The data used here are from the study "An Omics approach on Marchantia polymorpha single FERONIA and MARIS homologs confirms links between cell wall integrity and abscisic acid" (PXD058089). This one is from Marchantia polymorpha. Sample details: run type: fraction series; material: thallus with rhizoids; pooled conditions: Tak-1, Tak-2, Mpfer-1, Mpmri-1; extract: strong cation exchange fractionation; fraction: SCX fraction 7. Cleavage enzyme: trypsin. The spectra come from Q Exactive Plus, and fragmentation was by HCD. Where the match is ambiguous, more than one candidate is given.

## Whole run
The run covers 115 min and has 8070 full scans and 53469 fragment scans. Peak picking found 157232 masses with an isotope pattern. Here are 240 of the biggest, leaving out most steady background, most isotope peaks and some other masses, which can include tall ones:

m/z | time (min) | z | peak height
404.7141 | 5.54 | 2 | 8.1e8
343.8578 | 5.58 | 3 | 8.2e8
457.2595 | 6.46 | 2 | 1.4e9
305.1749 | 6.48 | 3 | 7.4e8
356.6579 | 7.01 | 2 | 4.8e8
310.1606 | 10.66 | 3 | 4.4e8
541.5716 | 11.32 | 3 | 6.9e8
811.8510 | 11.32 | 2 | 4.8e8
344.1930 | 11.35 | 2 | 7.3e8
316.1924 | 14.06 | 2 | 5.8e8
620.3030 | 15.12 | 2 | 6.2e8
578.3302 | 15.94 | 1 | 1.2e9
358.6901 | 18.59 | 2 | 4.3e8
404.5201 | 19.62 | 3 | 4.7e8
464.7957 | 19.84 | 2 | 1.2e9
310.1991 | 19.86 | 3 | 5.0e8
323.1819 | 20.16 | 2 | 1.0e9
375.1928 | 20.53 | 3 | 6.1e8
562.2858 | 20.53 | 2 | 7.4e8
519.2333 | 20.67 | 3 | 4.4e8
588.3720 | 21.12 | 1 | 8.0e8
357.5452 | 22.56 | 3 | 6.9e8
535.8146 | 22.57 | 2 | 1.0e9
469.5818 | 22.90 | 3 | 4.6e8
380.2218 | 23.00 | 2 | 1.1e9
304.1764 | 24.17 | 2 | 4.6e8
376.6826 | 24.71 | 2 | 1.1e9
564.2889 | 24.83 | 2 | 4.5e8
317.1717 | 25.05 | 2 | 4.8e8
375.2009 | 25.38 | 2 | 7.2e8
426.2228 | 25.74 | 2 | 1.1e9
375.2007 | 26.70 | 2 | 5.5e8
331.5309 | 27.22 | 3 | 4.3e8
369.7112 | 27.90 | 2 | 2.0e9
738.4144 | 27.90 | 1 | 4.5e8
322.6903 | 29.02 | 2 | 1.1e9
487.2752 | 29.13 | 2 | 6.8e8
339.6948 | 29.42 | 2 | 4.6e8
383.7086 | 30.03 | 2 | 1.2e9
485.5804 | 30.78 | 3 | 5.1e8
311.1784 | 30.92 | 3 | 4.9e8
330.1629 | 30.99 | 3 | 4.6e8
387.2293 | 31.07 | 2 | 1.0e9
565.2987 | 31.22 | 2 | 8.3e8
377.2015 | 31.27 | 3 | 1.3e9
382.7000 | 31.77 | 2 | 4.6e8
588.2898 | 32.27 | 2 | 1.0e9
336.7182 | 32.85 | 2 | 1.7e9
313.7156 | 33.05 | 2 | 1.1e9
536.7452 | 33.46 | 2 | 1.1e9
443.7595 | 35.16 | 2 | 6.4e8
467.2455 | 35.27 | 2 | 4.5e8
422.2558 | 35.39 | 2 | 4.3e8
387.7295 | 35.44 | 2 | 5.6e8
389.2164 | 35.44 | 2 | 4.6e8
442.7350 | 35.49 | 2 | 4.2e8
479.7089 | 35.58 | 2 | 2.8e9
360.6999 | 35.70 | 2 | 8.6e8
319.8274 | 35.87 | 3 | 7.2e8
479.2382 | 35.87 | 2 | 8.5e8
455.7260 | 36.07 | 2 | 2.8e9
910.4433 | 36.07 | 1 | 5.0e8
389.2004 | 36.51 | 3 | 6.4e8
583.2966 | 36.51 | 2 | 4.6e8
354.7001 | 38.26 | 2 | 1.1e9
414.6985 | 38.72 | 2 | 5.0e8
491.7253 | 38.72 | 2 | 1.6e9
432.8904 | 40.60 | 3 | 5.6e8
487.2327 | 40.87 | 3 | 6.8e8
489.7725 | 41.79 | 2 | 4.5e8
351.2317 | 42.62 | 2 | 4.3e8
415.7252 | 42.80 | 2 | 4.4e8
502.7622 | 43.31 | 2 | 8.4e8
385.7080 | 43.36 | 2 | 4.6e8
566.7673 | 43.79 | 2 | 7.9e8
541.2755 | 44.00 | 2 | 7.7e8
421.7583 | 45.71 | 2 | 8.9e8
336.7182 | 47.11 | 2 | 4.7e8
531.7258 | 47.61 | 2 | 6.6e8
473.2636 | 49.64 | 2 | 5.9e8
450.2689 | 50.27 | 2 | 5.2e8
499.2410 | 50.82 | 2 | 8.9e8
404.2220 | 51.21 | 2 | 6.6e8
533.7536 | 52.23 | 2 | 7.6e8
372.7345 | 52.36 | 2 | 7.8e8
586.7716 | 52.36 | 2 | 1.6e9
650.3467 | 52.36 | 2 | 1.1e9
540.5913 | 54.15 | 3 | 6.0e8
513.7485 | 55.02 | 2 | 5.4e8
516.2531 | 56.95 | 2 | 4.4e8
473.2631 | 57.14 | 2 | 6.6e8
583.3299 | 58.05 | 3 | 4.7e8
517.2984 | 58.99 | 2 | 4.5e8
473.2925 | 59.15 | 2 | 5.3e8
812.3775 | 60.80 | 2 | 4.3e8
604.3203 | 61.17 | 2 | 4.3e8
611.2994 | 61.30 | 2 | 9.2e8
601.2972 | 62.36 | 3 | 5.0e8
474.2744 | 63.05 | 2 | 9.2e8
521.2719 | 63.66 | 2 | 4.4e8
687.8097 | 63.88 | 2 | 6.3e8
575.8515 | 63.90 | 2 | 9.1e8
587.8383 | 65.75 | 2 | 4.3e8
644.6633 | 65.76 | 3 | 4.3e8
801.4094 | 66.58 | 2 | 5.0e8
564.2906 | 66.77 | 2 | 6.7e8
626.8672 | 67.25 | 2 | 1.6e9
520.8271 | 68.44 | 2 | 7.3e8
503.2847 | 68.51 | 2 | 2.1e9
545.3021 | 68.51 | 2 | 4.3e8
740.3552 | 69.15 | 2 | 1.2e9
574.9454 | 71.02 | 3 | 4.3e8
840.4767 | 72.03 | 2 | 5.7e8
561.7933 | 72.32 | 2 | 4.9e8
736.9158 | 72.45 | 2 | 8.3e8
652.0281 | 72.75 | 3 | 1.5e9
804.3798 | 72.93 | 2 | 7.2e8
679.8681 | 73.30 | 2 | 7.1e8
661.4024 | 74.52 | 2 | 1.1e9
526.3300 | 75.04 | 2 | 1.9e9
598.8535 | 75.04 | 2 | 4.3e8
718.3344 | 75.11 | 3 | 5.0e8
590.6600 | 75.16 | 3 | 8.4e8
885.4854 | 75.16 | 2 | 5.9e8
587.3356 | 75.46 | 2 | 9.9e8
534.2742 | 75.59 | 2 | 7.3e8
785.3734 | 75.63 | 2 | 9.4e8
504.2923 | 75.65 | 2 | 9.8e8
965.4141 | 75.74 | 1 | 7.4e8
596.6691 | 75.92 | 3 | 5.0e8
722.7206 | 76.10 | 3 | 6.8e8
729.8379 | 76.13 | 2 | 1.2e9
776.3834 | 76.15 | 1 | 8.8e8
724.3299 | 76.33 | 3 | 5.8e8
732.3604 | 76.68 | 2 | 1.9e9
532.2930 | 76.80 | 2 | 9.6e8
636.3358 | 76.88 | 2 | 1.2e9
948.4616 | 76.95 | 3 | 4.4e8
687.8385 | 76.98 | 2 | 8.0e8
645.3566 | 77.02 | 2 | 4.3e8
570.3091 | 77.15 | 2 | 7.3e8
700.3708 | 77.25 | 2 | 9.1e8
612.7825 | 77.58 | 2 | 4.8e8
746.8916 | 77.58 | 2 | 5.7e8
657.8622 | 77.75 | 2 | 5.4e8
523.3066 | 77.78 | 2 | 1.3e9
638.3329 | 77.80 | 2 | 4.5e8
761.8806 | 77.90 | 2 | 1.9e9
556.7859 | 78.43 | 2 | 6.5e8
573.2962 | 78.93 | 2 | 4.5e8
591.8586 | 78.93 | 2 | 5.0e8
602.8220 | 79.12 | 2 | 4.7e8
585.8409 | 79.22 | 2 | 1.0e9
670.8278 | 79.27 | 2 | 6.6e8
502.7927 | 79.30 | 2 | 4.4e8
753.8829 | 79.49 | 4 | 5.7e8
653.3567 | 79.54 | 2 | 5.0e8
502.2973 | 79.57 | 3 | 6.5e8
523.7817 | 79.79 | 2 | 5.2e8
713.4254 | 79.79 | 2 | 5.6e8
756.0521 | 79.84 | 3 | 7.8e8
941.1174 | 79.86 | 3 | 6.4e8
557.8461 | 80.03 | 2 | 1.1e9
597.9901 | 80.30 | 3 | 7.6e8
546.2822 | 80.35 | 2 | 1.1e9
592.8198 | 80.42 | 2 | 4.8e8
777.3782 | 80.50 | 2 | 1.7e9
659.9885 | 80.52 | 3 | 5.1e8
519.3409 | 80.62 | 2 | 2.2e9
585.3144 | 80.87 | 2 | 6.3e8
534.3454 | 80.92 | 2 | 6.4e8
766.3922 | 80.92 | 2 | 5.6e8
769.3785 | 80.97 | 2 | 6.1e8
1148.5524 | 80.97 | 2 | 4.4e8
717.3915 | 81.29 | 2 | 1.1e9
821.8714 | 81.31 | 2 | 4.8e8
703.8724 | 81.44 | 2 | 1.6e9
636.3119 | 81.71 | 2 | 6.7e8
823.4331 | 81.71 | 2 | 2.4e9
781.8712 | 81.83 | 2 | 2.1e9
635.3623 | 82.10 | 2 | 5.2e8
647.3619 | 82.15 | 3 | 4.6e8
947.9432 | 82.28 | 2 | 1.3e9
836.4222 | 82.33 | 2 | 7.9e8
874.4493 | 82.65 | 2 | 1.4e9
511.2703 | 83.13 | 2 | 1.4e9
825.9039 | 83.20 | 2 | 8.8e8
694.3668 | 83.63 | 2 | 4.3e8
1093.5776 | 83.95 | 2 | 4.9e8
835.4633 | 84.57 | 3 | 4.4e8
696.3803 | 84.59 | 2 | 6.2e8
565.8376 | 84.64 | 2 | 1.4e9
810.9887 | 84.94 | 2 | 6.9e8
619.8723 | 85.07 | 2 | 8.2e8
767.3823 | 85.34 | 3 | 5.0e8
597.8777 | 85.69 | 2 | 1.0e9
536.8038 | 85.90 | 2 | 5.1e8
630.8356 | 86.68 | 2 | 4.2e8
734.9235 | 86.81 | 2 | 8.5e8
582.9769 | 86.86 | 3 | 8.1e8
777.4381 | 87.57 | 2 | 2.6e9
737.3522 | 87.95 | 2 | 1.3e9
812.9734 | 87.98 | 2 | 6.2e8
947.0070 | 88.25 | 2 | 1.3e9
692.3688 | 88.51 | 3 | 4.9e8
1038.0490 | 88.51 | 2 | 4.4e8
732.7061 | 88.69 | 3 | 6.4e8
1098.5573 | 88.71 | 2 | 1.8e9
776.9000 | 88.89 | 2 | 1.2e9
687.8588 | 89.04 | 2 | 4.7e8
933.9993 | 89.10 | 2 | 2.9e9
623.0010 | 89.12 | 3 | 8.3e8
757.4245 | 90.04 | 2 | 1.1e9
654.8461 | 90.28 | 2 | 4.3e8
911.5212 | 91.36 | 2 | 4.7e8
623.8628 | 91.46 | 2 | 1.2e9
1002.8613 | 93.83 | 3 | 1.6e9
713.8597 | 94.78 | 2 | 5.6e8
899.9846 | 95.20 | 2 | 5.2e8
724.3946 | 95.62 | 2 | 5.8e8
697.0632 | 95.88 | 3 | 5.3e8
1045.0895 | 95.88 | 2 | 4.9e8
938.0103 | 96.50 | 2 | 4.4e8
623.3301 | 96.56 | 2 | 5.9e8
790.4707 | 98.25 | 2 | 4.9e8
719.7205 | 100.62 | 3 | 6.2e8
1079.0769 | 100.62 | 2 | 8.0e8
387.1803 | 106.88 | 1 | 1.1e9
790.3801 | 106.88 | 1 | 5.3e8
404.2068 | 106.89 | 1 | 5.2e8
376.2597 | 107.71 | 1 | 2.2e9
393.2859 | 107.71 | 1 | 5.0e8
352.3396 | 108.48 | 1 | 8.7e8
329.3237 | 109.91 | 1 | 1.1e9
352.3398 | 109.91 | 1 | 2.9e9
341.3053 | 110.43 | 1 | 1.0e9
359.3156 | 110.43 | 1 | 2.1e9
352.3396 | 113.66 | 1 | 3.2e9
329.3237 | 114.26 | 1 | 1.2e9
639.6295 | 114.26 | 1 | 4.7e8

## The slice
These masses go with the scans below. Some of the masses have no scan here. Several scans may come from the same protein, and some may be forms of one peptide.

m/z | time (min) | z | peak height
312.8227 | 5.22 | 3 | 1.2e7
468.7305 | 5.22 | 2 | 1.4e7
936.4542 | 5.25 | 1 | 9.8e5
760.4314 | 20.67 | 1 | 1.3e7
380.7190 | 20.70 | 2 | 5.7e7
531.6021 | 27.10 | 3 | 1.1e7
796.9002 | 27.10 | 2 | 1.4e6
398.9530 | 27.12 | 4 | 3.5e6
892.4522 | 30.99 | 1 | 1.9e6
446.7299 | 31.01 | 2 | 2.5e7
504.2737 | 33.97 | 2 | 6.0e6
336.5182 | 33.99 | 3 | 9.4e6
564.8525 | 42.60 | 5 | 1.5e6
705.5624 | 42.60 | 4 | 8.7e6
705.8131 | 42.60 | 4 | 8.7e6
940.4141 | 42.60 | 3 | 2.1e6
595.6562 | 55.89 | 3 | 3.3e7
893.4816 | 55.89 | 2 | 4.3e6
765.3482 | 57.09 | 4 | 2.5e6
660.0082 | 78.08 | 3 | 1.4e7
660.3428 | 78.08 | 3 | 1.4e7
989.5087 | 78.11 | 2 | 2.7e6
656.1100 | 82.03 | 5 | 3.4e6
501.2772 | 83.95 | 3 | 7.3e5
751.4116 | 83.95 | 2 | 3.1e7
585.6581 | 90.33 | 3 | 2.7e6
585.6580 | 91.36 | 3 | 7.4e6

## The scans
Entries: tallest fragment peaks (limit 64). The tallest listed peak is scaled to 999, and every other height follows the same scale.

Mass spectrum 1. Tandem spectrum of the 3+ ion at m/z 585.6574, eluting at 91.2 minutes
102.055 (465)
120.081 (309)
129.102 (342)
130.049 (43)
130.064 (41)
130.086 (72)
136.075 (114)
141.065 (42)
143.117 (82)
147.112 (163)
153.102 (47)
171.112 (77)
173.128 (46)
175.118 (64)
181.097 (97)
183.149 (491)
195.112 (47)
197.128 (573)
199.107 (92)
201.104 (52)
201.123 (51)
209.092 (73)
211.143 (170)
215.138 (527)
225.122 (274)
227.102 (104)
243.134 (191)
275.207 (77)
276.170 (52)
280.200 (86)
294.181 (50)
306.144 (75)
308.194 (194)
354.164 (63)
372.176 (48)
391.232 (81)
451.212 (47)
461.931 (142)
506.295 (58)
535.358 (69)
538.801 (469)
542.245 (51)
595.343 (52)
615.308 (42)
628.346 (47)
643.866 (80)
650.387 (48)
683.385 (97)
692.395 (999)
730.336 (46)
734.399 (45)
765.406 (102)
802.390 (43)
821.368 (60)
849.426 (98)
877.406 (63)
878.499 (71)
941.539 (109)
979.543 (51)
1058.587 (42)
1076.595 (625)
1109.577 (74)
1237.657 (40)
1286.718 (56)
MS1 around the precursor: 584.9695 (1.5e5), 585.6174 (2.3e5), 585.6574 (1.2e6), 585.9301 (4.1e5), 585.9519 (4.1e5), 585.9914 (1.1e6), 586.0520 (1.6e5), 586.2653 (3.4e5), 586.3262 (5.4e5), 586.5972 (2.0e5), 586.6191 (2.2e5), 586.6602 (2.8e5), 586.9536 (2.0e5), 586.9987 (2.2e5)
ID: ELEPPIPTLDDLFKK
Confidence in the match: secure
Source protein: SAP domain-containing protein (AXG93_4363s1020, A0A176W2N2)
Fragment assignments:
102.055  a1+
120.081  Imm-F
129.102  y1-H2O+
130.086  y1-NH3+
147.112  y1+
171.112  internal PT-CO
181.097  internal PT-H2O
183.149  internal PI-CO
195.112  internal PP
199.107  internal PT
209.092  internal EP-H2O
211.143  internal PI
215.138  a2+
225.122  b2-H2O+
227.102  internal EP
243.134  b2+
275.207  y2+
276.170  internal FK
308.194  internal PPI
354.164  b3-H2O+
372.176  b3+
451.212  b4-H2O+
461.931  y12+++
506.295  internal PPIPT
535.358  y4+
538.801  y9++
542.245  internal PTLDD
595.343  y10++
643.866  y11++
650.387  y5+
683.385  y12-H2O++
692.395  y12++
765.406  y6+
878.499  y7+
979.543  y8+
1058.587  y9-H2O+
1076.595  y9+
1286.718  y11+

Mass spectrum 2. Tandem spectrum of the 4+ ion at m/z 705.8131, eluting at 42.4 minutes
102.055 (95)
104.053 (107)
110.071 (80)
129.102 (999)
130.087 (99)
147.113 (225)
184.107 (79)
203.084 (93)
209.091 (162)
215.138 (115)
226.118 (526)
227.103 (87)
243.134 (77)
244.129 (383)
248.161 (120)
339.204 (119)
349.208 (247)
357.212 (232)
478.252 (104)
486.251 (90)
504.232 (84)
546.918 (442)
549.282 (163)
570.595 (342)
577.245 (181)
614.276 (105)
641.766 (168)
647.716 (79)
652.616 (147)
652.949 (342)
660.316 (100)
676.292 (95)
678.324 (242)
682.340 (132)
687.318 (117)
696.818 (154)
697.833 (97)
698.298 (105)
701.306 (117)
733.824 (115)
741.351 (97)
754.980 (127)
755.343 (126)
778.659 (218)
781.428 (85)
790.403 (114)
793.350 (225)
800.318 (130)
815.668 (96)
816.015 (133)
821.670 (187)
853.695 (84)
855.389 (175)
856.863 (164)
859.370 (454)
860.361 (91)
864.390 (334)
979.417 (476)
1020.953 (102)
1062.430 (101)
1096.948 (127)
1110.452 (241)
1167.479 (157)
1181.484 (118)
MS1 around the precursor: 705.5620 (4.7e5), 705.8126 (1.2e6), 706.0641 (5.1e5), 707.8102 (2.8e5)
ID: DKLEAASDEQREHEAMDADEAETTK via the M+1 peak
Confidence in the match: secure
Source protein: SAP domain-containing protein (AXG93_4363s1020, A0A176W2N2)
Fragment assignments:
102.055  Imm-E
104.053  Imm-M
110.071  Imm-H
129.102  y1-H2O+
130.087  y1-NH3+
147.113  y1+
203.084  internal AM
215.138  internal LE-CO
226.118  b2-H2O+
227.103  b2-NH3+
243.134  internal LE
244.129  b2+
248.161  y2+
339.204  b3-H2O+
349.208  y3+
357.212  b3+
478.252  y4+
486.251  b4+
546.918  b14+++
549.282  y5+
570.595  b15+++
614.276  b16+++
652.616  b17+++
652.949  b17+++ 13C
660.316  y6-H2O+
676.292  b18+++
678.324  y6+
701.306  precursor-NH3++++
754.980  y20+++
755.343  b13++
778.659  y21+++
793.350  y7+
821.670  y22+++
855.389  b15++
859.370  y23+++
864.390  y8+
979.417  y9+
1062.430  b19-H2O++
1110.452  y10+
1167.479  y21++
1181.484  y11+

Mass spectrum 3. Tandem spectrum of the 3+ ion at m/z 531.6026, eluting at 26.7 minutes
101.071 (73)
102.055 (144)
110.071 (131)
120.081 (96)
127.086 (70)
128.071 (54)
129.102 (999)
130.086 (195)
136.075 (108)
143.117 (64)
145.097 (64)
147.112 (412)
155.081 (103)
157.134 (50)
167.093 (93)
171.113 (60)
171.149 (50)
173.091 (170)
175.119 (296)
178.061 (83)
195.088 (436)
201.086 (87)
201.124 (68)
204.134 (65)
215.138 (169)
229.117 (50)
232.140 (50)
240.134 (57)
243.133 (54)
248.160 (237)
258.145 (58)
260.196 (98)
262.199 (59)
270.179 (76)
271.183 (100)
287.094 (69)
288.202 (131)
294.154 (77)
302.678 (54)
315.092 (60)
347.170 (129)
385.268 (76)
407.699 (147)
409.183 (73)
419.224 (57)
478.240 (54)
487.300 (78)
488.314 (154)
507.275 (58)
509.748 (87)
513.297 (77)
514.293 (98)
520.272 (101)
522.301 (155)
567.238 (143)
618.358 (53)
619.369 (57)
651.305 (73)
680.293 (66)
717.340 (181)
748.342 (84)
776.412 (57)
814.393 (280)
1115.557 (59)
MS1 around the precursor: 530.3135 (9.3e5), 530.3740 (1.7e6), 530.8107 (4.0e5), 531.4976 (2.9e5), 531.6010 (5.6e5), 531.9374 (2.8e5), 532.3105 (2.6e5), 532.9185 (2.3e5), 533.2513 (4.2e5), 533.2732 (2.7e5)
ID: GHVDLEKPPEQDTK
Confidence in the match: secure
Source protein: SAP domain-containing protein (AXG93_4363s1020, A0A176W2N2)
Fragment assignments:
101.071  Imm-Q
102.055  Imm-E
110.071  Imm-H
129.102  y1-H2O+
130.086  y1-NH3+
147.112  y1+
167.093  a2+
173.091  y3-H2O++
195.088  b2+
248.160  y2+
294.154  b3+
407.699  y7++
409.183  b4+
567.238  internal PPEQD
651.305  b6+
717.340  y6+
814.393  y7+

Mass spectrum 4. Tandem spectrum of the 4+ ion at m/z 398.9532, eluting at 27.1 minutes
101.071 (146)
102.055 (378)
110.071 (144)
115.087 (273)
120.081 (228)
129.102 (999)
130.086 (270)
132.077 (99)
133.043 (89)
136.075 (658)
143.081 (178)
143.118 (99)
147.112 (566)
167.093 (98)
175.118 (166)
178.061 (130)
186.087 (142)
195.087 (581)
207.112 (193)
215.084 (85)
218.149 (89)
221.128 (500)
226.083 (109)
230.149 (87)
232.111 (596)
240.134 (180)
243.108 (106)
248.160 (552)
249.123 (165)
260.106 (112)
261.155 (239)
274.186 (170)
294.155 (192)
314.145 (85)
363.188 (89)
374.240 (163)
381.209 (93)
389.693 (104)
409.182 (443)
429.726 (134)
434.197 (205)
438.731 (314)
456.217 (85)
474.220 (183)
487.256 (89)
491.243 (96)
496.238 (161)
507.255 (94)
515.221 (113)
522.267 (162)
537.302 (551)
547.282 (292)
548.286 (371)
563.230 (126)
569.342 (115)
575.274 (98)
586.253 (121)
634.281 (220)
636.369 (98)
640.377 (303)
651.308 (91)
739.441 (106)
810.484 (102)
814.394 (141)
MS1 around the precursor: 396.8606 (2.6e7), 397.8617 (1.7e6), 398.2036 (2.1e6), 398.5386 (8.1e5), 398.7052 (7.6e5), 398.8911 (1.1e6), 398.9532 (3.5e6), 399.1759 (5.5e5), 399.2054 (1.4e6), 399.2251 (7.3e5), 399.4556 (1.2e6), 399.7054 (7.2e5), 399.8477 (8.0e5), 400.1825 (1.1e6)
The same neutral mass as scan 3, in a different charge state and at about the same time. Recurring here: that scan's b2+, b3+, b4+, b6+, y1+, y2+ and y7+.
ID: GHVDLEKPPEQDTK
Confidence in the match: secure
Source protein: SAP domain-containing protein (AXG93_4363s1020, A0A176W2N2)
Fragment assignments:
101.071  Imm-Q
102.055  Imm-E
110.071  Imm-H
129.102  y1-H2O+
130.086  y1-NH3+
147.112  y1+
167.093  a2+
195.087  b2+
230.149  y2-H2O+
248.160  y2+
294.155  b3+
363.188  y3+
409.182  b4+
429.726  b8-H2O++
438.731  b8++
474.220  y4-NH3+
487.256  b9++
491.243  y4+
522.267  b5+
651.308  b6+
814.394  y7+

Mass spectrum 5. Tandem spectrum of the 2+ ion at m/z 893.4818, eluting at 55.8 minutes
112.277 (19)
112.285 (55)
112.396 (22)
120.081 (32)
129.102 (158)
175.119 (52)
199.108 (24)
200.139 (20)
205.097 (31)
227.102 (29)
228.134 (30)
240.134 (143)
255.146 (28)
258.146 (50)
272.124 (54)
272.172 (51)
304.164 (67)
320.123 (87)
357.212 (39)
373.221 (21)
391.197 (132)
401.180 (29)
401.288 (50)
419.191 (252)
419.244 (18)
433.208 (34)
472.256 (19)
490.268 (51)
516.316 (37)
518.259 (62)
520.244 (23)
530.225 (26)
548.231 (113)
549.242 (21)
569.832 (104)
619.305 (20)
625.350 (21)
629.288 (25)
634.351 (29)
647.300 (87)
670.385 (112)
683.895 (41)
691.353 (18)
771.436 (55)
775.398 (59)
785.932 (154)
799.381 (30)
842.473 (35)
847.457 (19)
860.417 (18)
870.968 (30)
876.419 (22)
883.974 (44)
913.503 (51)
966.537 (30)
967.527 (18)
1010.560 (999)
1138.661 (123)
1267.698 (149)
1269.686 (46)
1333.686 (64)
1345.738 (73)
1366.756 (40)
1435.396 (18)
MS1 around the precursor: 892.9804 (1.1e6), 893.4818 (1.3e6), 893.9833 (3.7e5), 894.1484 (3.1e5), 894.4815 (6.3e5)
ID: VDGFVEKPAATPVTTPR via the M+1 peak
Confidence in the match: secure
Source protein: SAP domain-containing protein (AXG93_4363s1020, A0A176W2N2)
Fragment assignments:
120.081  Imm-F
175.119  y1+
199.108  internal TP
205.097  internal GF
240.134  internal PAA
255.146  y2-NH3+
258.146  internal EK
272.124  b3+
272.172  y2+
304.164  internal GFV
320.123  internal DGF
357.212  internal VEK
373.221  y3+
391.197  a4+
401.180  b4-H2O+
419.191  b4+
433.208  internal GFVE
472.256  b9++
490.268  a5+
518.259  b5+
569.832  y11++
619.305  a6+
625.350  y12-H2O++
629.288  b6-H2O+
634.351  y12++
647.300  b6+
670.385  y6+
683.895  y13++
771.436  y7+
775.398  b7+
785.932  y15++
842.473  y8+
883.974  precursor-H2O++
913.503  y9+
1010.560  y10+
1138.661  y11+
1267.698  y12+
1366.756  y13+

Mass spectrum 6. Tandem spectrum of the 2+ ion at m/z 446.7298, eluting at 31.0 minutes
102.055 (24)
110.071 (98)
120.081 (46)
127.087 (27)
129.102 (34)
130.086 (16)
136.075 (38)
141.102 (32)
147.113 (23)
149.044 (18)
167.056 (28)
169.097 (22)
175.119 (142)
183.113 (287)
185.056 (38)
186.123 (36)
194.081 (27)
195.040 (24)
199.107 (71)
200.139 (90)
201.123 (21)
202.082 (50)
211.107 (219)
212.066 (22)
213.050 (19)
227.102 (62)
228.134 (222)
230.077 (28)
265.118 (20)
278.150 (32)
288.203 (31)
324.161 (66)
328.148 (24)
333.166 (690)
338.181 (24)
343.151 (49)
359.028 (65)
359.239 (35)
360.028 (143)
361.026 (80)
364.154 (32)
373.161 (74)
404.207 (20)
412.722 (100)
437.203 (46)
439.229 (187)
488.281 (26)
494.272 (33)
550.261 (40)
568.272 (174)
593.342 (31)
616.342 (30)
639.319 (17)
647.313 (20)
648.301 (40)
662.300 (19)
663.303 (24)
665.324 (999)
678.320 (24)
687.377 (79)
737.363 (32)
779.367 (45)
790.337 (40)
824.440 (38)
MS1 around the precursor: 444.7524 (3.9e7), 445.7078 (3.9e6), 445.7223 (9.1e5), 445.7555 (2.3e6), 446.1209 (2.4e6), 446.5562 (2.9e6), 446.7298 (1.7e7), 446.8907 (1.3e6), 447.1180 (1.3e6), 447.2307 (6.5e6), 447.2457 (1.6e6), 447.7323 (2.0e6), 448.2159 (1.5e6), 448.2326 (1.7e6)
ID: LNPETYR
Confidence in the match: secure
Source protein: Adenosine 5'-phosphosulfate reductase (AXG93_960s1440, A0A176VIG3)
Fragment assignments:
102.055  Imm-E
136.075  Imm-Y
175.119  y1+
199.107  internal PE-CO
200.139  a2+
211.107  b2-NH3+
227.102  internal PE
228.134  b2+
265.118  internal TY
324.161  y5-H2O++
328.148  internal PET
333.166  y5++
338.181  y2+
437.203  b4-NH3+
439.229  y3+
550.261  y4-H2O+
568.272  y4+
647.313  y5-H2O+
648.301  y5-NH3+
665.324  y5+
779.367  y6+

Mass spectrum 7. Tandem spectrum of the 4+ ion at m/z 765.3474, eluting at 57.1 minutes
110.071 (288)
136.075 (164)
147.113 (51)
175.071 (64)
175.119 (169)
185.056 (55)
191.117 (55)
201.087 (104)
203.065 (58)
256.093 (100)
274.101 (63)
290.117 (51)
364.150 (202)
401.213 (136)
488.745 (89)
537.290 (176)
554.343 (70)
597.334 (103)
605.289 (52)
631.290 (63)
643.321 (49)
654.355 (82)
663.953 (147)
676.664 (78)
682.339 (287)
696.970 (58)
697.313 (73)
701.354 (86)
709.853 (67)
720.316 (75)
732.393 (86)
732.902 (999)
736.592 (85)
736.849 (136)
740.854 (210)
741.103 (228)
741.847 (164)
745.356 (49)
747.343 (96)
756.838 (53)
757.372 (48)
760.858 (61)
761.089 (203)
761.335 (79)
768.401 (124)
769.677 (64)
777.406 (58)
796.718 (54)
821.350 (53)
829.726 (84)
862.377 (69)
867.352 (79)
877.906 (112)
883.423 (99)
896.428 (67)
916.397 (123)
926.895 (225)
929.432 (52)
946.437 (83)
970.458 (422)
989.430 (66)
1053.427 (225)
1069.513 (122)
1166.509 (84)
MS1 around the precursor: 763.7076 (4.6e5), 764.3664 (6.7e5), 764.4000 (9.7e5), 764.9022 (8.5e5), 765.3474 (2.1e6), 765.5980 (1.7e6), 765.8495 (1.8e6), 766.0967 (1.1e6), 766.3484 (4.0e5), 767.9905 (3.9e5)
ID: DSAAEVHHS(+79.97)PREDLVEHVSDNGPVPER
Confidence in the match: probable
Source protein: SAP domain-containing protein (AXG93_4363s1020, A0A176W2N2)
Fragment assignments:
110.071  Imm-H
175.071  a2+
175.119  y1+
185.056  b2-H2O+
201.087  internal AE
203.065  b2+
256.093  b3-H2O+
274.101  b3+
401.213  y3+
597.334  y5+
654.355  y6+
663.953  b17+++
682.339  y18+++
696.970  b18+++
736.592  y26++++
740.854  precursor-H3PO4++++
741.103  precursor-H3PO4++++ 13C
761.089  precursor-NH3++++
761.335  precursor-NH3++++ 13C
768.401  y7+
821.350  b22+++
862.377  b15++
877.906  b16-H3PO4++
883.423  y8+
896.428  y16++
916.397  b9-H3PO4+
926.895  b16++
946.437  b17-H3PO4++
970.458  y9+
1069.513  y10+
1166.509  y20-NH3++

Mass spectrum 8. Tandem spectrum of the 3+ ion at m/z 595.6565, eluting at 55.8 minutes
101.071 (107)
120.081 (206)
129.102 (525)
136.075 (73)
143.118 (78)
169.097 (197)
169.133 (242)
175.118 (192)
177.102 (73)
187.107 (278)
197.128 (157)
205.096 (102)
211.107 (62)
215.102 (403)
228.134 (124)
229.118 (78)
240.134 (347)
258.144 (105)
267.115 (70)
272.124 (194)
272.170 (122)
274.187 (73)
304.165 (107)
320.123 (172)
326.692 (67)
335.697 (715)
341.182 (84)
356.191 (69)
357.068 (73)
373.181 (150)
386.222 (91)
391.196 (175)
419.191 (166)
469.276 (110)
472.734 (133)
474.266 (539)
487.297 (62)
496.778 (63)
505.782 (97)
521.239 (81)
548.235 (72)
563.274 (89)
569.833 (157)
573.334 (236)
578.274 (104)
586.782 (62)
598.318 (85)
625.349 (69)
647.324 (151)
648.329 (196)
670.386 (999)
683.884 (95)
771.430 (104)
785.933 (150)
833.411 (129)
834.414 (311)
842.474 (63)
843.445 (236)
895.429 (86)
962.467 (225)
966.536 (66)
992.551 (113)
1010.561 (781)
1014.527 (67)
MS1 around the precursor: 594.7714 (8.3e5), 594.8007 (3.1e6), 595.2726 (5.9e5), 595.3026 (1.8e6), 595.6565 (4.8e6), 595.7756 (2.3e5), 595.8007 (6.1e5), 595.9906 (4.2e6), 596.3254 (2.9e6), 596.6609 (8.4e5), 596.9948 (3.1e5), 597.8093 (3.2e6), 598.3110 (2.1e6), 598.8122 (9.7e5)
ID: VDGFVEKPAATPVTTPR
Confidence in the match: secure
Source protein: SAP domain-containing protein (AXG93_4363s1020, A0A176W2N2)
Fragment assignments:
120.081  Imm-F
169.097  internal PA
169.133  internal PV-CO
175.118  y1+
177.102  internal GF-CO
187.107  a2+
197.128  internal PV
205.096  internal GF
211.107  internal VE-H2O
215.102  b2+
229.118  internal VE
240.134  internal PAA
258.144  internal EK
272.124  b3+
272.170  y2+
304.165  internal GFV
320.123  internal DGF
326.692  y6-H2O++
335.697  y6++
341.182  internal PAAT
356.191  y3-NH3+
386.222  y7++
391.196  a4+
419.191  b4+
474.266  y4+
496.778  y10-H2O++
505.782  y10++
569.833  y11++
573.334  y5+
625.349  y12-H2O++
670.386  y6+
683.884  y13++
771.430  y7+
785.933  y15++
842.474  y8+
843.445  y16++
992.551  y10-H2O+
1010.561  y10+
1014.527  b10+

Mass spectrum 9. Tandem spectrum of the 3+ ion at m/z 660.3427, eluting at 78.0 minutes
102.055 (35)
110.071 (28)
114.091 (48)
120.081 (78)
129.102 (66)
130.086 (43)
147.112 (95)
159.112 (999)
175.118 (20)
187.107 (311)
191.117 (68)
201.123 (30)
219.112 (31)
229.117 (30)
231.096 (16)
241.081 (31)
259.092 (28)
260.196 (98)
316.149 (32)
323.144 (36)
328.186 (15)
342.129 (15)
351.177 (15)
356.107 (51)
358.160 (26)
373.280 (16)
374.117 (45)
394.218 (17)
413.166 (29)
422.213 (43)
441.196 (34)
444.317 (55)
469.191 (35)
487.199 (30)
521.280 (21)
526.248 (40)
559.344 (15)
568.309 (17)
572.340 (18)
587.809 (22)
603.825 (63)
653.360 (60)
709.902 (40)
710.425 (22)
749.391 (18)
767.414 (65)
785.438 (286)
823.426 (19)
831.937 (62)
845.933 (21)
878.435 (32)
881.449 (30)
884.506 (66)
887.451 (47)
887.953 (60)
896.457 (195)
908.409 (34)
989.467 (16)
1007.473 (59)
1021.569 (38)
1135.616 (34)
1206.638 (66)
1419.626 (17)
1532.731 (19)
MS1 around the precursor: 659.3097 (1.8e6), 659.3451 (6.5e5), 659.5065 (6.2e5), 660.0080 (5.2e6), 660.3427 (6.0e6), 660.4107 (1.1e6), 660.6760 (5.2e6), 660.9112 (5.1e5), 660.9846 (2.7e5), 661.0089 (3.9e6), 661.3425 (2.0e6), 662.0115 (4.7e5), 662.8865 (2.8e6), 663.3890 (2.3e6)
ID: SVEEDLVANHVPEDAIIK via the M+1 peak
Confidence in the match: secure
Source protein: SAP domain-containing protein (AXG93_4363s1020, A0A176W2N2)
Fragment assignments:
102.055  Imm-E
110.071  Imm-H
129.102  y1-H2O+
130.086  y1-NH3+
147.112  y1+
159.112  a2+
187.107  b2+
201.123  internal VE-CO
229.117  internal VE
231.096  internal EE-CO
241.081  internal EE-H2O
259.092  internal EE
260.196  y2+
316.149  b3+
323.144  internal ANH
328.186  internal DLV
342.129  internal PED
351.177  internal NHV
356.107  internal EED-H2O
358.160  internal VEE
373.280  y3+
374.117  internal EED
413.166  internal PEDA
422.213  internal VANH
441.196  internal VPED
444.317  y4+
487.199  internal EEDL
526.248  internal PEDAI
559.344  y5+
568.309  y10++
603.825  y11++
653.360  y12++
709.902  y13++
767.414  y14++
785.438  y7+
823.426  y15-NH3++
831.937  y15++
884.506  y8+
887.451  y16-H2O++
887.953  y16-H2O++ 13C
896.457  y16++
1021.569  y9+
1135.616  y10+
1206.638  y11+

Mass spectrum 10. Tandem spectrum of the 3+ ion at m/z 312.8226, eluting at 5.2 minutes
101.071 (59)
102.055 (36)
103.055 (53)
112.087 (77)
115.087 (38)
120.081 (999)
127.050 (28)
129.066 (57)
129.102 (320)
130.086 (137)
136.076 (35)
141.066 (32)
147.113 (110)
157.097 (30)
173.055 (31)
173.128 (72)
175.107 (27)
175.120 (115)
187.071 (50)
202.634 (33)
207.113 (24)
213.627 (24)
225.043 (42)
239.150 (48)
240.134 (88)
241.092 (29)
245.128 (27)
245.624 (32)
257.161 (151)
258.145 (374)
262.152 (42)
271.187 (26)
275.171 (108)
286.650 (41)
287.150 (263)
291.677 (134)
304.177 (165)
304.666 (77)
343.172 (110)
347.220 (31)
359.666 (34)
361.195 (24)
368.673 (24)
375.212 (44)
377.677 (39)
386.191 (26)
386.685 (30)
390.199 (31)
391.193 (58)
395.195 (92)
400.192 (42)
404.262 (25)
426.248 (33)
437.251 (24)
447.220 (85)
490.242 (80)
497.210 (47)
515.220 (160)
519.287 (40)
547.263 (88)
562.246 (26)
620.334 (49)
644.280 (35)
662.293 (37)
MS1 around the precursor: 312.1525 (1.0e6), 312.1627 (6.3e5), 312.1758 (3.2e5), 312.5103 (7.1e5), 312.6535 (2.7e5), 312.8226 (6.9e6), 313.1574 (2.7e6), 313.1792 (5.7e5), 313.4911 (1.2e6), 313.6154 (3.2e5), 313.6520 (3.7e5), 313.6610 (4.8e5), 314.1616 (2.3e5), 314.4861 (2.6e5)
ID: FRADGDQK
Confidence in the match: secure
Source protein: Adenosine 5'-phosphosulfate reductase (AXG93_960s1440, A0A176VIG3)
Fragment assignments:
101.071  Imm-Q
112.087  Imm-R-NH3
120.081  Imm-F
129.102  y1-H2O+
130.086  y1-NH3+
147.113  y1+
173.055  internal DG
187.071  internal AD
245.624  b4++
257.161  y2-H2O+
258.145  y2-NH3+
275.171  y2+
287.150  b2-NH3+
304.177  b2+
343.172  internal RAD
347.220  a3+
375.212  b3+
386.191  y7-H2O++
386.685  y7-NH3++
390.199  y3+
395.195  y7++
400.192  internal RADG
447.220  y4+
490.242  b4+
547.263  b5+
562.246  y5+
644.280  b6-H2O+
662.293  b6+

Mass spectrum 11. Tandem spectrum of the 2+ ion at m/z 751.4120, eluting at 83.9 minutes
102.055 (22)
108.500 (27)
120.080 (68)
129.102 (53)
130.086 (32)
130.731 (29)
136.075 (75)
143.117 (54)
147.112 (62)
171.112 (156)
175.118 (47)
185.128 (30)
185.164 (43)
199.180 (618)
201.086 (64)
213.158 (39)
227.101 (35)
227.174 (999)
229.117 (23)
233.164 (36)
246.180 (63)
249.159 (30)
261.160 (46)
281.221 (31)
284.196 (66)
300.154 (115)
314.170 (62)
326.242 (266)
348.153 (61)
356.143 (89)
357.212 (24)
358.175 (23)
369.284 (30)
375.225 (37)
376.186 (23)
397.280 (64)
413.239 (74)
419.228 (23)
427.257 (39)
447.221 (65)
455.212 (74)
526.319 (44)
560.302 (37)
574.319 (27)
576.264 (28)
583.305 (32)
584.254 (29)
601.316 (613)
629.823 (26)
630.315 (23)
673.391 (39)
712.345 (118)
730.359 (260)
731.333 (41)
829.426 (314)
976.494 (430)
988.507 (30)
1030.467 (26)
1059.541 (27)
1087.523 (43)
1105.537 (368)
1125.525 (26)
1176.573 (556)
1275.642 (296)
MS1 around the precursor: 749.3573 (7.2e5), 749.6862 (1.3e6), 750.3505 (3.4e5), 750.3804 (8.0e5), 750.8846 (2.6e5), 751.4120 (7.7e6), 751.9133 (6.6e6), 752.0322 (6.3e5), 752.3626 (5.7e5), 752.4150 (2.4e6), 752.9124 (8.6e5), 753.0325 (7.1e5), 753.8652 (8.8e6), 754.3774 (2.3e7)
ID: LLVAEFVEPEEVK
Confidence in the match: secure
Source protein: SAP domain-containing protein (AXG93_4363s1020, A0A176W2N2)
Fragment assignments:
102.055  Imm-E
120.080  Imm-F
129.102  y1-H2O+
130.086  y1-NH3+
143.117  internal VA-CO
147.112  y1+
171.112  internal VA
185.164  internal LV-CO
199.180  a2+
201.086  internal AE
213.158  internal LV
227.101  internal EP
227.174  b2+
229.117  internal VE
246.180  y2+
284.196  internal LVA
300.154  internal VAE
326.242  b3+
348.153  internal AEF
356.143  internal EPE
357.212  y3-H2O+
358.175  internal EFV-H2O
369.284  a4+
375.225  y3+
376.186  internal EFV
397.280  b4+
413.239  internal LVAE
447.221  internal VAEF
455.212  internal VEPE
526.319  b5+
583.305  y5-H2O+
601.316  y5+
673.391  b6+
712.345  y6-H2O+
730.359  y6+
829.426  y7+
976.494  y8+
1087.523  y9-H2O+
1105.537  y9+
1176.573  y10+
1275.642  y11+

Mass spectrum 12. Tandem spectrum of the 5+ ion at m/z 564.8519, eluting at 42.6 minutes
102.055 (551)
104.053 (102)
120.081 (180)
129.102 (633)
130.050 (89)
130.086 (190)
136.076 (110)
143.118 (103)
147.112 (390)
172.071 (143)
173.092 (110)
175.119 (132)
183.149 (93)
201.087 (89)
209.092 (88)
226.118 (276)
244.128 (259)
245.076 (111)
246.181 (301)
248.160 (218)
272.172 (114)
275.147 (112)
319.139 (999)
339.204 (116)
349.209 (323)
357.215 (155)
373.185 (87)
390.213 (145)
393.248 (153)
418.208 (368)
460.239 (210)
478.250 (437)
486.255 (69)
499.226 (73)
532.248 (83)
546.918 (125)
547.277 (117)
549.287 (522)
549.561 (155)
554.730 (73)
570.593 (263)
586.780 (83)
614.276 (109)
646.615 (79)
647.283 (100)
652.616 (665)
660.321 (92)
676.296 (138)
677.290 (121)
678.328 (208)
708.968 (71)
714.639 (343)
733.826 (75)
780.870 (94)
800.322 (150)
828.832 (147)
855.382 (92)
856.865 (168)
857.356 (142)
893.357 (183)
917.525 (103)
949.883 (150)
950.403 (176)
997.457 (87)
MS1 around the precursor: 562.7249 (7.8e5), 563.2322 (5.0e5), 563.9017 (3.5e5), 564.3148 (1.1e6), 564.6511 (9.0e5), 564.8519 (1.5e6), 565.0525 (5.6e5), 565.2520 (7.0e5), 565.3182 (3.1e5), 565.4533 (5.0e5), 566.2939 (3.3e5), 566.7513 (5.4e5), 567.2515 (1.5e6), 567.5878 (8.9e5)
ID: DKLEAASDEQREHEAMDADEAETTK via the M+1 peak
Confidence in the match: secure
Source protein: SAP domain-containing protein (AXG93_4363s1020, A0A176W2N2)
Fragment assignments:
102.055  Imm-E
104.053  Imm-M
129.102  y1-H2O+
130.086  y1-NH3+
147.112  y1+
173.092  internal EA-CO
201.087  internal EA
226.118  b2-H2O+
244.128  b2+
245.076  internal DE
248.160  y2+
275.147  y5++
339.204  b3-H2O+
349.209  y3+
357.215  b3+
460.239  y4-H2O+
478.250  y4+
486.255  b4+
546.918  b14+++
549.287  y5+
570.593  b15+++
614.276  b16+++
652.616  b17+++
660.321  y6-H2O+
676.296  b18+++
678.328  y6+
714.639  b19+++
855.382  b15++

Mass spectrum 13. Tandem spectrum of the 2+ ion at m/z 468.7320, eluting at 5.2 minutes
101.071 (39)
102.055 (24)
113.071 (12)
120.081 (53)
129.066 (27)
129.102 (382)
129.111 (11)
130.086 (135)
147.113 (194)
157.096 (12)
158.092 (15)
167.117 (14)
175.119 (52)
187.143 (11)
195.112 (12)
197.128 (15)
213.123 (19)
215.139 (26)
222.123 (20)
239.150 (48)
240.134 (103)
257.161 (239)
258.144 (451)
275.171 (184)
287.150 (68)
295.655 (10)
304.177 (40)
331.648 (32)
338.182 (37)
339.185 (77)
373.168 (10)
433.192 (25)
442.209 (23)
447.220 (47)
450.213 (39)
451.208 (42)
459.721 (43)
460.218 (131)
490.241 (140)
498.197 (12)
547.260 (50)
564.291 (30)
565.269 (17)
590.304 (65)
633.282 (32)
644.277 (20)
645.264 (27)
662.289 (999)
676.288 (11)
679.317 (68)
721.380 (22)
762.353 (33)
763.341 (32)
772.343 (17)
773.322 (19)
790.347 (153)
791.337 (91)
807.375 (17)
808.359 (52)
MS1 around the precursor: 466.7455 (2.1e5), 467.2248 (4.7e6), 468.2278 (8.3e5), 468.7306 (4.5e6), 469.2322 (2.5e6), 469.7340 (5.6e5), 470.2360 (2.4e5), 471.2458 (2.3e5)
The same neutral mass as scan 10, at another charge and at about the same time. Recurring here: scan 10's b2+, b4+, b5+, b6+, y1+, y2+ and y4+.
ID: FRADGDQK
Confidence in the match: secure
Source protein: Adenosine 5'-phosphosulfate reductase (AXG93_960s1440, A0A176VIG3)
Fragment assignments:
101.071  Imm-Q
120.081  Imm-F
129.102  y1-H2O+
130.086  y1-NH3+
147.113  y1+
257.161  y2-H2O+
258.144  y2-NH3+
275.171  y2+
287.150  b2-NH3+
304.177  b2+
331.648  b6++
373.168  y3-NH3+
447.220  y4+
459.721  precursor-H2O++
460.218  precursor-NH3++
490.241  b4+
547.260  b5+
633.282  y6+
644.277  b6-H2O+
645.264  b6-NH3+
662.289  b6+
762.353  a7+
772.343  b7-H2O+
773.322  b7-NH3+
790.347  b7+

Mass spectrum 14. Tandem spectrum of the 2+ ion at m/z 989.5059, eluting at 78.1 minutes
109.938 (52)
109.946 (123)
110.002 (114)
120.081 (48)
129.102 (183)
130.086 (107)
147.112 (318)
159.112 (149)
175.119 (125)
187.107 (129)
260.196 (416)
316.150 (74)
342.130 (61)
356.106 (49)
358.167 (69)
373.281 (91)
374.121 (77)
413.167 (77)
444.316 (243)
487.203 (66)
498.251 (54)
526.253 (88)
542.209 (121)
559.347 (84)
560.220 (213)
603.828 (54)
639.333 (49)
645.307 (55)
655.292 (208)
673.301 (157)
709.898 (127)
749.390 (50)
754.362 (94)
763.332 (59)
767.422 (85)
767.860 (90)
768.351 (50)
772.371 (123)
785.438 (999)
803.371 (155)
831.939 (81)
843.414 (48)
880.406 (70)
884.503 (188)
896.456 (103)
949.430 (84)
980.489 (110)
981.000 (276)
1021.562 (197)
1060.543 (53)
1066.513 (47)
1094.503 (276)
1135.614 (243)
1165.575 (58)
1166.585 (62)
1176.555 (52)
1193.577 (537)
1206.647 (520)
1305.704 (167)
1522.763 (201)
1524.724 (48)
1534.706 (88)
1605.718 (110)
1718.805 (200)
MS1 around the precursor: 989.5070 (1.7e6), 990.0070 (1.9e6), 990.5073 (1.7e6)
ID: SVEEDLVANHVPEDAIIK
Confidence in the match: secure
Source protein: SAP domain-containing protein (AXG93_4363s1020, A0A176W2N2)
Fragment assignments:
129.102  y1-H2O+
130.086  y1-NH3+
147.112  y1+
159.112  a2+
187.107  b2+
260.196  y2+
316.150  b3+
342.130  internal PED
356.106  internal EED-H2O
373.281  y3+
374.121  internal EED
413.167  internal PEDA
444.316  y4+
487.203  internal EEDL
526.253  internal PEDAI
542.209  b5-H2O+
559.347  y5+
560.220  b5+
603.828  y11++
639.333  internal PEDAII
645.307  a6+
655.292  b6-H2O+
673.301  b6+
709.898  y13++
754.362  b7-H2O+
767.422  y14++
767.860  b14++
772.371  b7+
785.438  y7+
803.371  b15++
831.939  y15++
843.414  b8+
884.503  y8+
896.456  y16++
980.489  precursor-H2O++
981.000  precursor-NH3++
1021.562  y9+
1066.513  a10+
1094.503  b10+
1135.614  y10+
1165.575  a11+
1166.585  a11+ 13C
1176.555  b11-NH3+
1193.577  b11+
1206.647  y11+
1305.704  y12+
1534.706  b14+
1605.718  b15+
1718.805  b16+

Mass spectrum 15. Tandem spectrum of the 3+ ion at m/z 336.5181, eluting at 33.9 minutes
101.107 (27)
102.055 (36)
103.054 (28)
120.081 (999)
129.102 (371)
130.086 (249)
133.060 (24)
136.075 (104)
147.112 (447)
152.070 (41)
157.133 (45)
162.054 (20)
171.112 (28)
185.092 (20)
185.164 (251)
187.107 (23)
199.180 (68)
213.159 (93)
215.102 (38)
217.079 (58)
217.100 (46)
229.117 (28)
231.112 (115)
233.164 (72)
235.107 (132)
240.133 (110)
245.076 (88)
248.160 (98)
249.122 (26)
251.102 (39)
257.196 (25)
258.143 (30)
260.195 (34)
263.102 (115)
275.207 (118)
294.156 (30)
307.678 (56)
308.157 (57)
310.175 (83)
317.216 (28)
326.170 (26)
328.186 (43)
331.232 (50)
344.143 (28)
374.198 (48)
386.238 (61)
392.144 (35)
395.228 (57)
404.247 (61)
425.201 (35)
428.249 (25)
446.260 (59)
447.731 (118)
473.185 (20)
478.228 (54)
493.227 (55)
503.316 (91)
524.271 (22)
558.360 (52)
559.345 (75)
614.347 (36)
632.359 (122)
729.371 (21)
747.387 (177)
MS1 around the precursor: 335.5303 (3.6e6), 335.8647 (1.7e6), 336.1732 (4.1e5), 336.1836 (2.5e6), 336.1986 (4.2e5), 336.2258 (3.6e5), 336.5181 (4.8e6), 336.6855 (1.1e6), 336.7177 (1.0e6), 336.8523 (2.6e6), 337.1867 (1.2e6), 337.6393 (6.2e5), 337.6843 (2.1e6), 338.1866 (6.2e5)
ID: LFDEVEKK
Confidence in the match: secure
Source protein: Adenosine 5'-phosphosulfate reductase (AXG93_960s1440, A0A176VIG3)
Fragment assignments:
101.107  Imm-K
102.055  Imm-E
120.081  Imm-F
129.102  y1-H2O+
130.086  y1-NH3+
147.112  y1+
229.117  internal EV
233.164  a2+
235.107  internal FD-CO
240.133  internal EK-H2O
245.076  internal DE
257.196  y2-H2O+
258.143  internal EK
263.102  internal FD
275.207  y2+
307.678  y5-H2O++
344.143  internal DEV
374.198  y6++
386.238  y3-H2O+
392.144  internal FDE
404.247  y3+
447.731  y7++
473.185  internal DEVE
503.316  y4+
614.347  y5-H2O+
632.359  y5+
729.371  y6-H2O+
747.387  y6+

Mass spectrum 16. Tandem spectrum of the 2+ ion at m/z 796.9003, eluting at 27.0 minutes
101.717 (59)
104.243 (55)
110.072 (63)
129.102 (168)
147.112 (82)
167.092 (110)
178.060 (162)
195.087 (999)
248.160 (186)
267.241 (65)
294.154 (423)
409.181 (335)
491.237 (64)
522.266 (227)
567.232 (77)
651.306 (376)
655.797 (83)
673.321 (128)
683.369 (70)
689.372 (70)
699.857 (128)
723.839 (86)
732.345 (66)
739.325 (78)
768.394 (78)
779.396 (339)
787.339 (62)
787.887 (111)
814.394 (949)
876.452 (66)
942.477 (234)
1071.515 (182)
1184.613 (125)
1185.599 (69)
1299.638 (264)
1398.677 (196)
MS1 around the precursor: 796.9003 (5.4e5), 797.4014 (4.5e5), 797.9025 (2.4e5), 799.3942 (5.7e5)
The same neutral mass as scan 3, at another charge and at about the same time. Recurring here: scan 3's b2+, b3+, b4+, b6+, y1+, y2+ and y7+.
ID: GHVDLEKPPEQDTK
Confidence in the match: secure
Source protein: SAP domain-containing protein (AXG93_4363s1020, A0A176W2N2)
Fragment assignments:
110.072  Imm-H
129.102  y1-H2O+
147.112  y1+
167.092  a2+
195.087  b2+
248.160  y2+
294.154  b3+
409.181  b4+
491.237  y4+
522.266  b5+
651.306  b6+
673.321  b12++
699.857  y12++
723.839  b13++
768.394  y13++
779.396  b7+
787.887  precursor-H2O++
814.394  y7+
876.452  b8+
942.477  y8+
1071.515  y9+
1184.613  y10+
1299.638  y11+

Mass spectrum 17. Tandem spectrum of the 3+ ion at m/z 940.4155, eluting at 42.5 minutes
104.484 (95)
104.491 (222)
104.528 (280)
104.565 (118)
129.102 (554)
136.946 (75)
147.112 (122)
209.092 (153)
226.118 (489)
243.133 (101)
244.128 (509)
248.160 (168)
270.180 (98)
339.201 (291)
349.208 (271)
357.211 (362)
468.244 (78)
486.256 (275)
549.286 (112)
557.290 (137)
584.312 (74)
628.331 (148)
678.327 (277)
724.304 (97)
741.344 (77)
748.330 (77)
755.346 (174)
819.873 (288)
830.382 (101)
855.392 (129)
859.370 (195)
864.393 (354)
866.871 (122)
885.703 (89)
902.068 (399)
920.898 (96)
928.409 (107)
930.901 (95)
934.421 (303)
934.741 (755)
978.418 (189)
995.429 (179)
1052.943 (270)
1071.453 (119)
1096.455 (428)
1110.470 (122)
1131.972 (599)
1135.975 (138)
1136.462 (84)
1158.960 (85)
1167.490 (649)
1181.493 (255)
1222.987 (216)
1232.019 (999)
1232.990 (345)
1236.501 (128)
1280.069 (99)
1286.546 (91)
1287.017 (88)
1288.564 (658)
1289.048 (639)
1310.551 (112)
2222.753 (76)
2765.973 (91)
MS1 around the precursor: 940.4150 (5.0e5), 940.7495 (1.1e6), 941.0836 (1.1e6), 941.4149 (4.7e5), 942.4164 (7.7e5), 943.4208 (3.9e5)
ID: DKLEAASDEQREHEAMDADEAETTK
Confidence in the match: secure
Source protein: SAP domain-containing protein (AXG93_4363s1020, A0A176W2N2)
Fragment assignments:
129.102  y1-H2O+
147.112  y1+
226.118  b2-H2O+
243.133  internal LE
244.128  b2+
248.160  y2+
339.201  b3-H2O+
349.208  y3+
357.211  b3+
468.244  b4-H2O+
486.256  b4+
549.286  y5+
557.290  b5+
628.331  b6+
678.327  y6+
724.304  y13++
755.346  b13++
819.873  b14++
830.382  b8+
855.392  b15++
859.370  y23+++
864.393  y8+
866.871  y15++
902.068  y24+++
920.898  b16++
930.901  y16++
934.421  precursor-H2O+++
934.741  precursor-NH3+++
978.418  b17++
995.429  y17++
1052.943  y18++
1071.453  b19++
1096.455  y19++
1110.470  y10+
1131.972  y20++
1135.975  b20++
1158.960  y21-NH3++
1167.490  y21++
1181.493  y11+
1222.987  y22-H2O++
1232.019  y22++
1286.546  b23++
1288.564  y23++
1310.551  y12+

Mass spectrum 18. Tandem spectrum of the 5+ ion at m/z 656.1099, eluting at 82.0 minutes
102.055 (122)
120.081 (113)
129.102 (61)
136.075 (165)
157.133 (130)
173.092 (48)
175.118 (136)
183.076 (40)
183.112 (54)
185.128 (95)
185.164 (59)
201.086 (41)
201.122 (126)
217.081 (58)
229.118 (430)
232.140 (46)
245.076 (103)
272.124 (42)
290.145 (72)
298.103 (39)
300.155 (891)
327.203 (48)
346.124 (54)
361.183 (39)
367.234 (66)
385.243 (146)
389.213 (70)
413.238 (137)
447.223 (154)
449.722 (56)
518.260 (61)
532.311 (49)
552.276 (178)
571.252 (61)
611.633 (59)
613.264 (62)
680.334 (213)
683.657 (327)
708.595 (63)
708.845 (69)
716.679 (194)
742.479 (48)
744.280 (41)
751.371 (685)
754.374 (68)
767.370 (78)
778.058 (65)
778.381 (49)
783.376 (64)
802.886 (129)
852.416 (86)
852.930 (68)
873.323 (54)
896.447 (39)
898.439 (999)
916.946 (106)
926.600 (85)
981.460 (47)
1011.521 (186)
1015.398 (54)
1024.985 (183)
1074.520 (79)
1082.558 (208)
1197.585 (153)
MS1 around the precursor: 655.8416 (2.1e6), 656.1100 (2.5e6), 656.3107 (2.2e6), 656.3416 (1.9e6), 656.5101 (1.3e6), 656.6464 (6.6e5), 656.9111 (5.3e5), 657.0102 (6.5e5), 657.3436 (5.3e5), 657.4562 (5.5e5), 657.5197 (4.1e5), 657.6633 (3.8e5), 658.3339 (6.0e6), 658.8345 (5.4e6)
ID: EADEPMAEAAIVSEEVANEKHEIVAHDEGR via the M+1 peak
Confidence in the match: secure
Source protein: SAP domain-containing protein (AXG93_4363s1020, A0A176W2N2)
Fragment assignments:
102.055  a1+
173.092  a2+
175.118  y1+
183.076  b2-H2O+
201.086  b2+
232.140  y2+
272.124  internal AEA
298.103  b3-H2O+
300.155  internal EVA
346.124  internal SEE
361.183  y3+
413.238  internal EIVA
571.252  internal PMAEAA
611.633  y16+++
613.264  y5+
683.657  y18+++
716.679  y19+++
744.280  b7+
754.374  y20+++
767.370  y13++
778.058  y21+++
783.376  y7+
802.886  y14++
852.416  y15++
873.323  b8+
896.447  y8+
916.946  y16++
981.460  y17++
1015.398  b10+
1024.985  y18++
1074.520  y19++

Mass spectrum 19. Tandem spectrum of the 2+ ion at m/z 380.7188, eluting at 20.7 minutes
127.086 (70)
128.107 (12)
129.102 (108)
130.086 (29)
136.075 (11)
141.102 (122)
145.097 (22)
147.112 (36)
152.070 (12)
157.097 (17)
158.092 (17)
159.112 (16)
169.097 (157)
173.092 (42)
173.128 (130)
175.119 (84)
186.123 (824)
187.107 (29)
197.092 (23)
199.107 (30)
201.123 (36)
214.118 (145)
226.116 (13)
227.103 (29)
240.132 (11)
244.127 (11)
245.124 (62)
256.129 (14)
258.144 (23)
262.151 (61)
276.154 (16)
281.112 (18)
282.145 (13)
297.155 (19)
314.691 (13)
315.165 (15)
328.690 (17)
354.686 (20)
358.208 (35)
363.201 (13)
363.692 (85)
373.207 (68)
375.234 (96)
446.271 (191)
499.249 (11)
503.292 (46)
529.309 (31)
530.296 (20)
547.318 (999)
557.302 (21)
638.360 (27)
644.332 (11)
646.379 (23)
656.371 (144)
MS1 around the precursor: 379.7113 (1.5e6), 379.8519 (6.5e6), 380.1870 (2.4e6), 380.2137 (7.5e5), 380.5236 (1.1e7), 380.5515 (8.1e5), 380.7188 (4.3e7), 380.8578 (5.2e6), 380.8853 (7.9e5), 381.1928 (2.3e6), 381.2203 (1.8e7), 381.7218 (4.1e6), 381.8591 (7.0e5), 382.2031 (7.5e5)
ID: NVTALSR
Confidence in the match: secure
Source protein: Adenosine 5'-phosphosulfate reductase (AXG93_960s1440, A0A176VIG3)
Fragment assignments:
145.097  internal TA-CO
158.092  y1-NH3+
173.092  internal TA
173.128  internal VT-CO
175.119  y1+
186.123  a2+
197.092  b2-NH3+
201.123  internal VT
214.118  b2+
245.124  y2-NH3+
262.151  y2+
297.155  b3-H2O+
314.691  y6-H2O++
315.165  b3+
358.208  y3-NH3+
373.207  internal TALS
375.234  y3+
446.271  y4+
529.309  y5-H2O+
530.296  y5-NH3+
547.318  y5+

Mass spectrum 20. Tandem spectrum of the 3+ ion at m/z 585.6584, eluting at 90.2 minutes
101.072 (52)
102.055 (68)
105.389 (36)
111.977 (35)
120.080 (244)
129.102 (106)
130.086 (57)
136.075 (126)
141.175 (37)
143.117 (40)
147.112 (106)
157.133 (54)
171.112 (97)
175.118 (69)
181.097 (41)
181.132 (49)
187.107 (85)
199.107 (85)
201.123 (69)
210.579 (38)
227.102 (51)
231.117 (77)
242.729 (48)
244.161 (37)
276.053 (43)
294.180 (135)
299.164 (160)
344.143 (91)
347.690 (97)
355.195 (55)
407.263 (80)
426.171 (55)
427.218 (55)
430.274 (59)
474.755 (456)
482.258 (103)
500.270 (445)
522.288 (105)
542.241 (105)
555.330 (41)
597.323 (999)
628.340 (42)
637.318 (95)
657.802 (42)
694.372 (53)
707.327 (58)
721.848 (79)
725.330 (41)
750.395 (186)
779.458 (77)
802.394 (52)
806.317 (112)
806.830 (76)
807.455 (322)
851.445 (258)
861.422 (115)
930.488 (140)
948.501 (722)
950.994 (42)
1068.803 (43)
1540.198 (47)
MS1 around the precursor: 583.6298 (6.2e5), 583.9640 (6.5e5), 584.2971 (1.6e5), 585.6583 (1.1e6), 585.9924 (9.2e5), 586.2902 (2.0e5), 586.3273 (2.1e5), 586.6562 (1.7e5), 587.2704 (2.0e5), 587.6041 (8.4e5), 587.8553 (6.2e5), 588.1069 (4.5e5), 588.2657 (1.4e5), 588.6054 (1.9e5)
ID: KELEPPIPTLDDLFK
Confidence in the match: secure
Source protein: SAP domain-containing protein (AXG93_4363s1020, A0A176W2N2)
Fragment assignments:
102.055  Imm-E
120.080  Imm-F
129.102  y1-H2O+
130.086  y1-NH3+
147.112  y1+
171.112  internal PT-CO
181.097  internal PT-H2O
199.107  internal PT
227.102  internal EP
294.180  y2+
299.164  b5++
344.143  internal LDD
347.690  b6++
407.263  y3+
427.218  internal PTLD
474.755  y8++
482.258  b4-H2O+
500.270  b4+
522.288  y4+
542.241  internal PTLDD
597.323  b5+
628.340  y11++
637.318  y5+
694.372  b6+
750.395  y6+
779.458  a7+
807.455  b7+
851.445  y7+
930.488  y8-H2O+
948.501  y8+

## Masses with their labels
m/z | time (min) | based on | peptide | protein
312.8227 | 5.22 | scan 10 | FRADGDQK | Adenosine 5'-phosphosulfate reductase (A0A176VIG3)
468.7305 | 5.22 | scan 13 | FRADGDQK | Adenosine 5'-phosphosulfate reductase (A0A176VIG3)
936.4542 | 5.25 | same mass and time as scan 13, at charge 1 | FRADGDQK | Adenosine 5'-phosphosulfate reductase (A0A176VIG3)
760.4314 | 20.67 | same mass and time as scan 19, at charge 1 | NVTALSR | Adenosine 5'-phosphosulfate reductase (A0A176VIG3)
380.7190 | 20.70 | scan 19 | NVTALSR | Adenosine 5'-phosphosulfate reductase (A0A176VIG3)
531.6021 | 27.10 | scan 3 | GHVDLEKPPEQDTK | SAP domain-containing protein (A0A176W2N2)
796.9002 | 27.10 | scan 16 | GHVDLEKPPEQDTK | SAP domain-containing protein (A0A176W2N2)
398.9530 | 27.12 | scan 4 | GHVDLEKPPEQDTK | SAP domain-containing protein (A0A176W2N2)
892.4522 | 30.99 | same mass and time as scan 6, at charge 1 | LNPETYR | Adenosine 5'-phosphosulfate reductase (A0A176VIG3)
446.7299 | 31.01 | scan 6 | LNPETYR | Adenosine 5'-phosphosulfate reductase (A0A176VIG3)
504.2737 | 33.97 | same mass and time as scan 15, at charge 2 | LFDEVEKK | Adenosine 5'-phosphosulfate reductase (A0A176VIG3)
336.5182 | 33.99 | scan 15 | LFDEVEKK | Adenosine 5'-phosphosulfate reductase (A0A176VIG3)
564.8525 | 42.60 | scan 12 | DKLEAASDEQREHEAMDADEAETTK via the M+1 peak | SAP domain-containing protein (A0A176W2N2)
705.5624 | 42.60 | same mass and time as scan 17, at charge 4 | DKLEAASDEQREHEAMDADEAETTK | SAP domain-containing protein (A0A176W2N2)
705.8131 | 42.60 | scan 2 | DKLEAASDEQREHEAMDADEAETTK via the M+1 peak | SAP domain-containing protein (A0A176W2N2)
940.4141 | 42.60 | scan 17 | DKLEAASDEQREHEAMDADEAETTK | SAP domain-containing protein (A0A176W2N2)
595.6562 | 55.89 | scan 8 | VDGFVEKPAATPVTTPR | SAP domain-containing protein (A0A176W2N2)
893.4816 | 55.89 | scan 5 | VDGFVEKPAATPVTTPR via the M+1 peak | SAP domain-containing protein (A0A176W2N2)
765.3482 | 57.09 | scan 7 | DSAAEVHHS(+79.97)PREDLVEHVSDNGPVPER | SAP domain-containing protein (A0A176W2N2)
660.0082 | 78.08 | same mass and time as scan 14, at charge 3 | SVEEDLVANHVPEDAIIK | SAP domain-containing protein (A0A176W2N2)
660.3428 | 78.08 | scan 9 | SVEEDLVANHVPEDAIIK via the M+1 peak | SAP domain-containing protein (A0A176W2N2)
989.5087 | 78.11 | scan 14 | SVEEDLVANHVPEDAIIK | SAP domain-containing protein (A0A176W2N2)
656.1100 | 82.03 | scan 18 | EADEPMAEAAIVSEEVANEKHEIVAHDEGR via the M+1 peak | SAP domain-containing protein (A0A176W2N2)
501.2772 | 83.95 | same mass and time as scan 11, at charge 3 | LLVAEFVEPEEVK | SAP domain-containing protein (A0A176W2N2)
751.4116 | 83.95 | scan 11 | LLVAEFVEPEEVK | SAP domain-containing protein (A0A176W2N2)
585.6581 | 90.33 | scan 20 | KELEPPIPTLDDLFK | SAP domain-containing protein (A0A176W2N2)
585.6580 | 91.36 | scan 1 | ELEPPIPTLDDLFKK | SAP domain-containing protein (A0A176W2N2)

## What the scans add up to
- Scans 1, 2, 3, 4, 5, 7, 8, 9, 11, 12, 14, 16, 17, 18 and 20: 9 peptides of SAP domain-containing protein (AXG93_4363s1020, A0A176W2N2). These scans cover residues 145-162, 197-267, 397-421, 620-632, 635-651 and 698-713 of its 748 residues.
- Scans 6, 10, 13, 15 and 19: 4 peptides of Adenosine 5'-phosphosulfate reductase (AXG93_960s1440, A0A176VIG3). These scans cover residues 128-142, 328-334 and 385-392 of its 438 residues.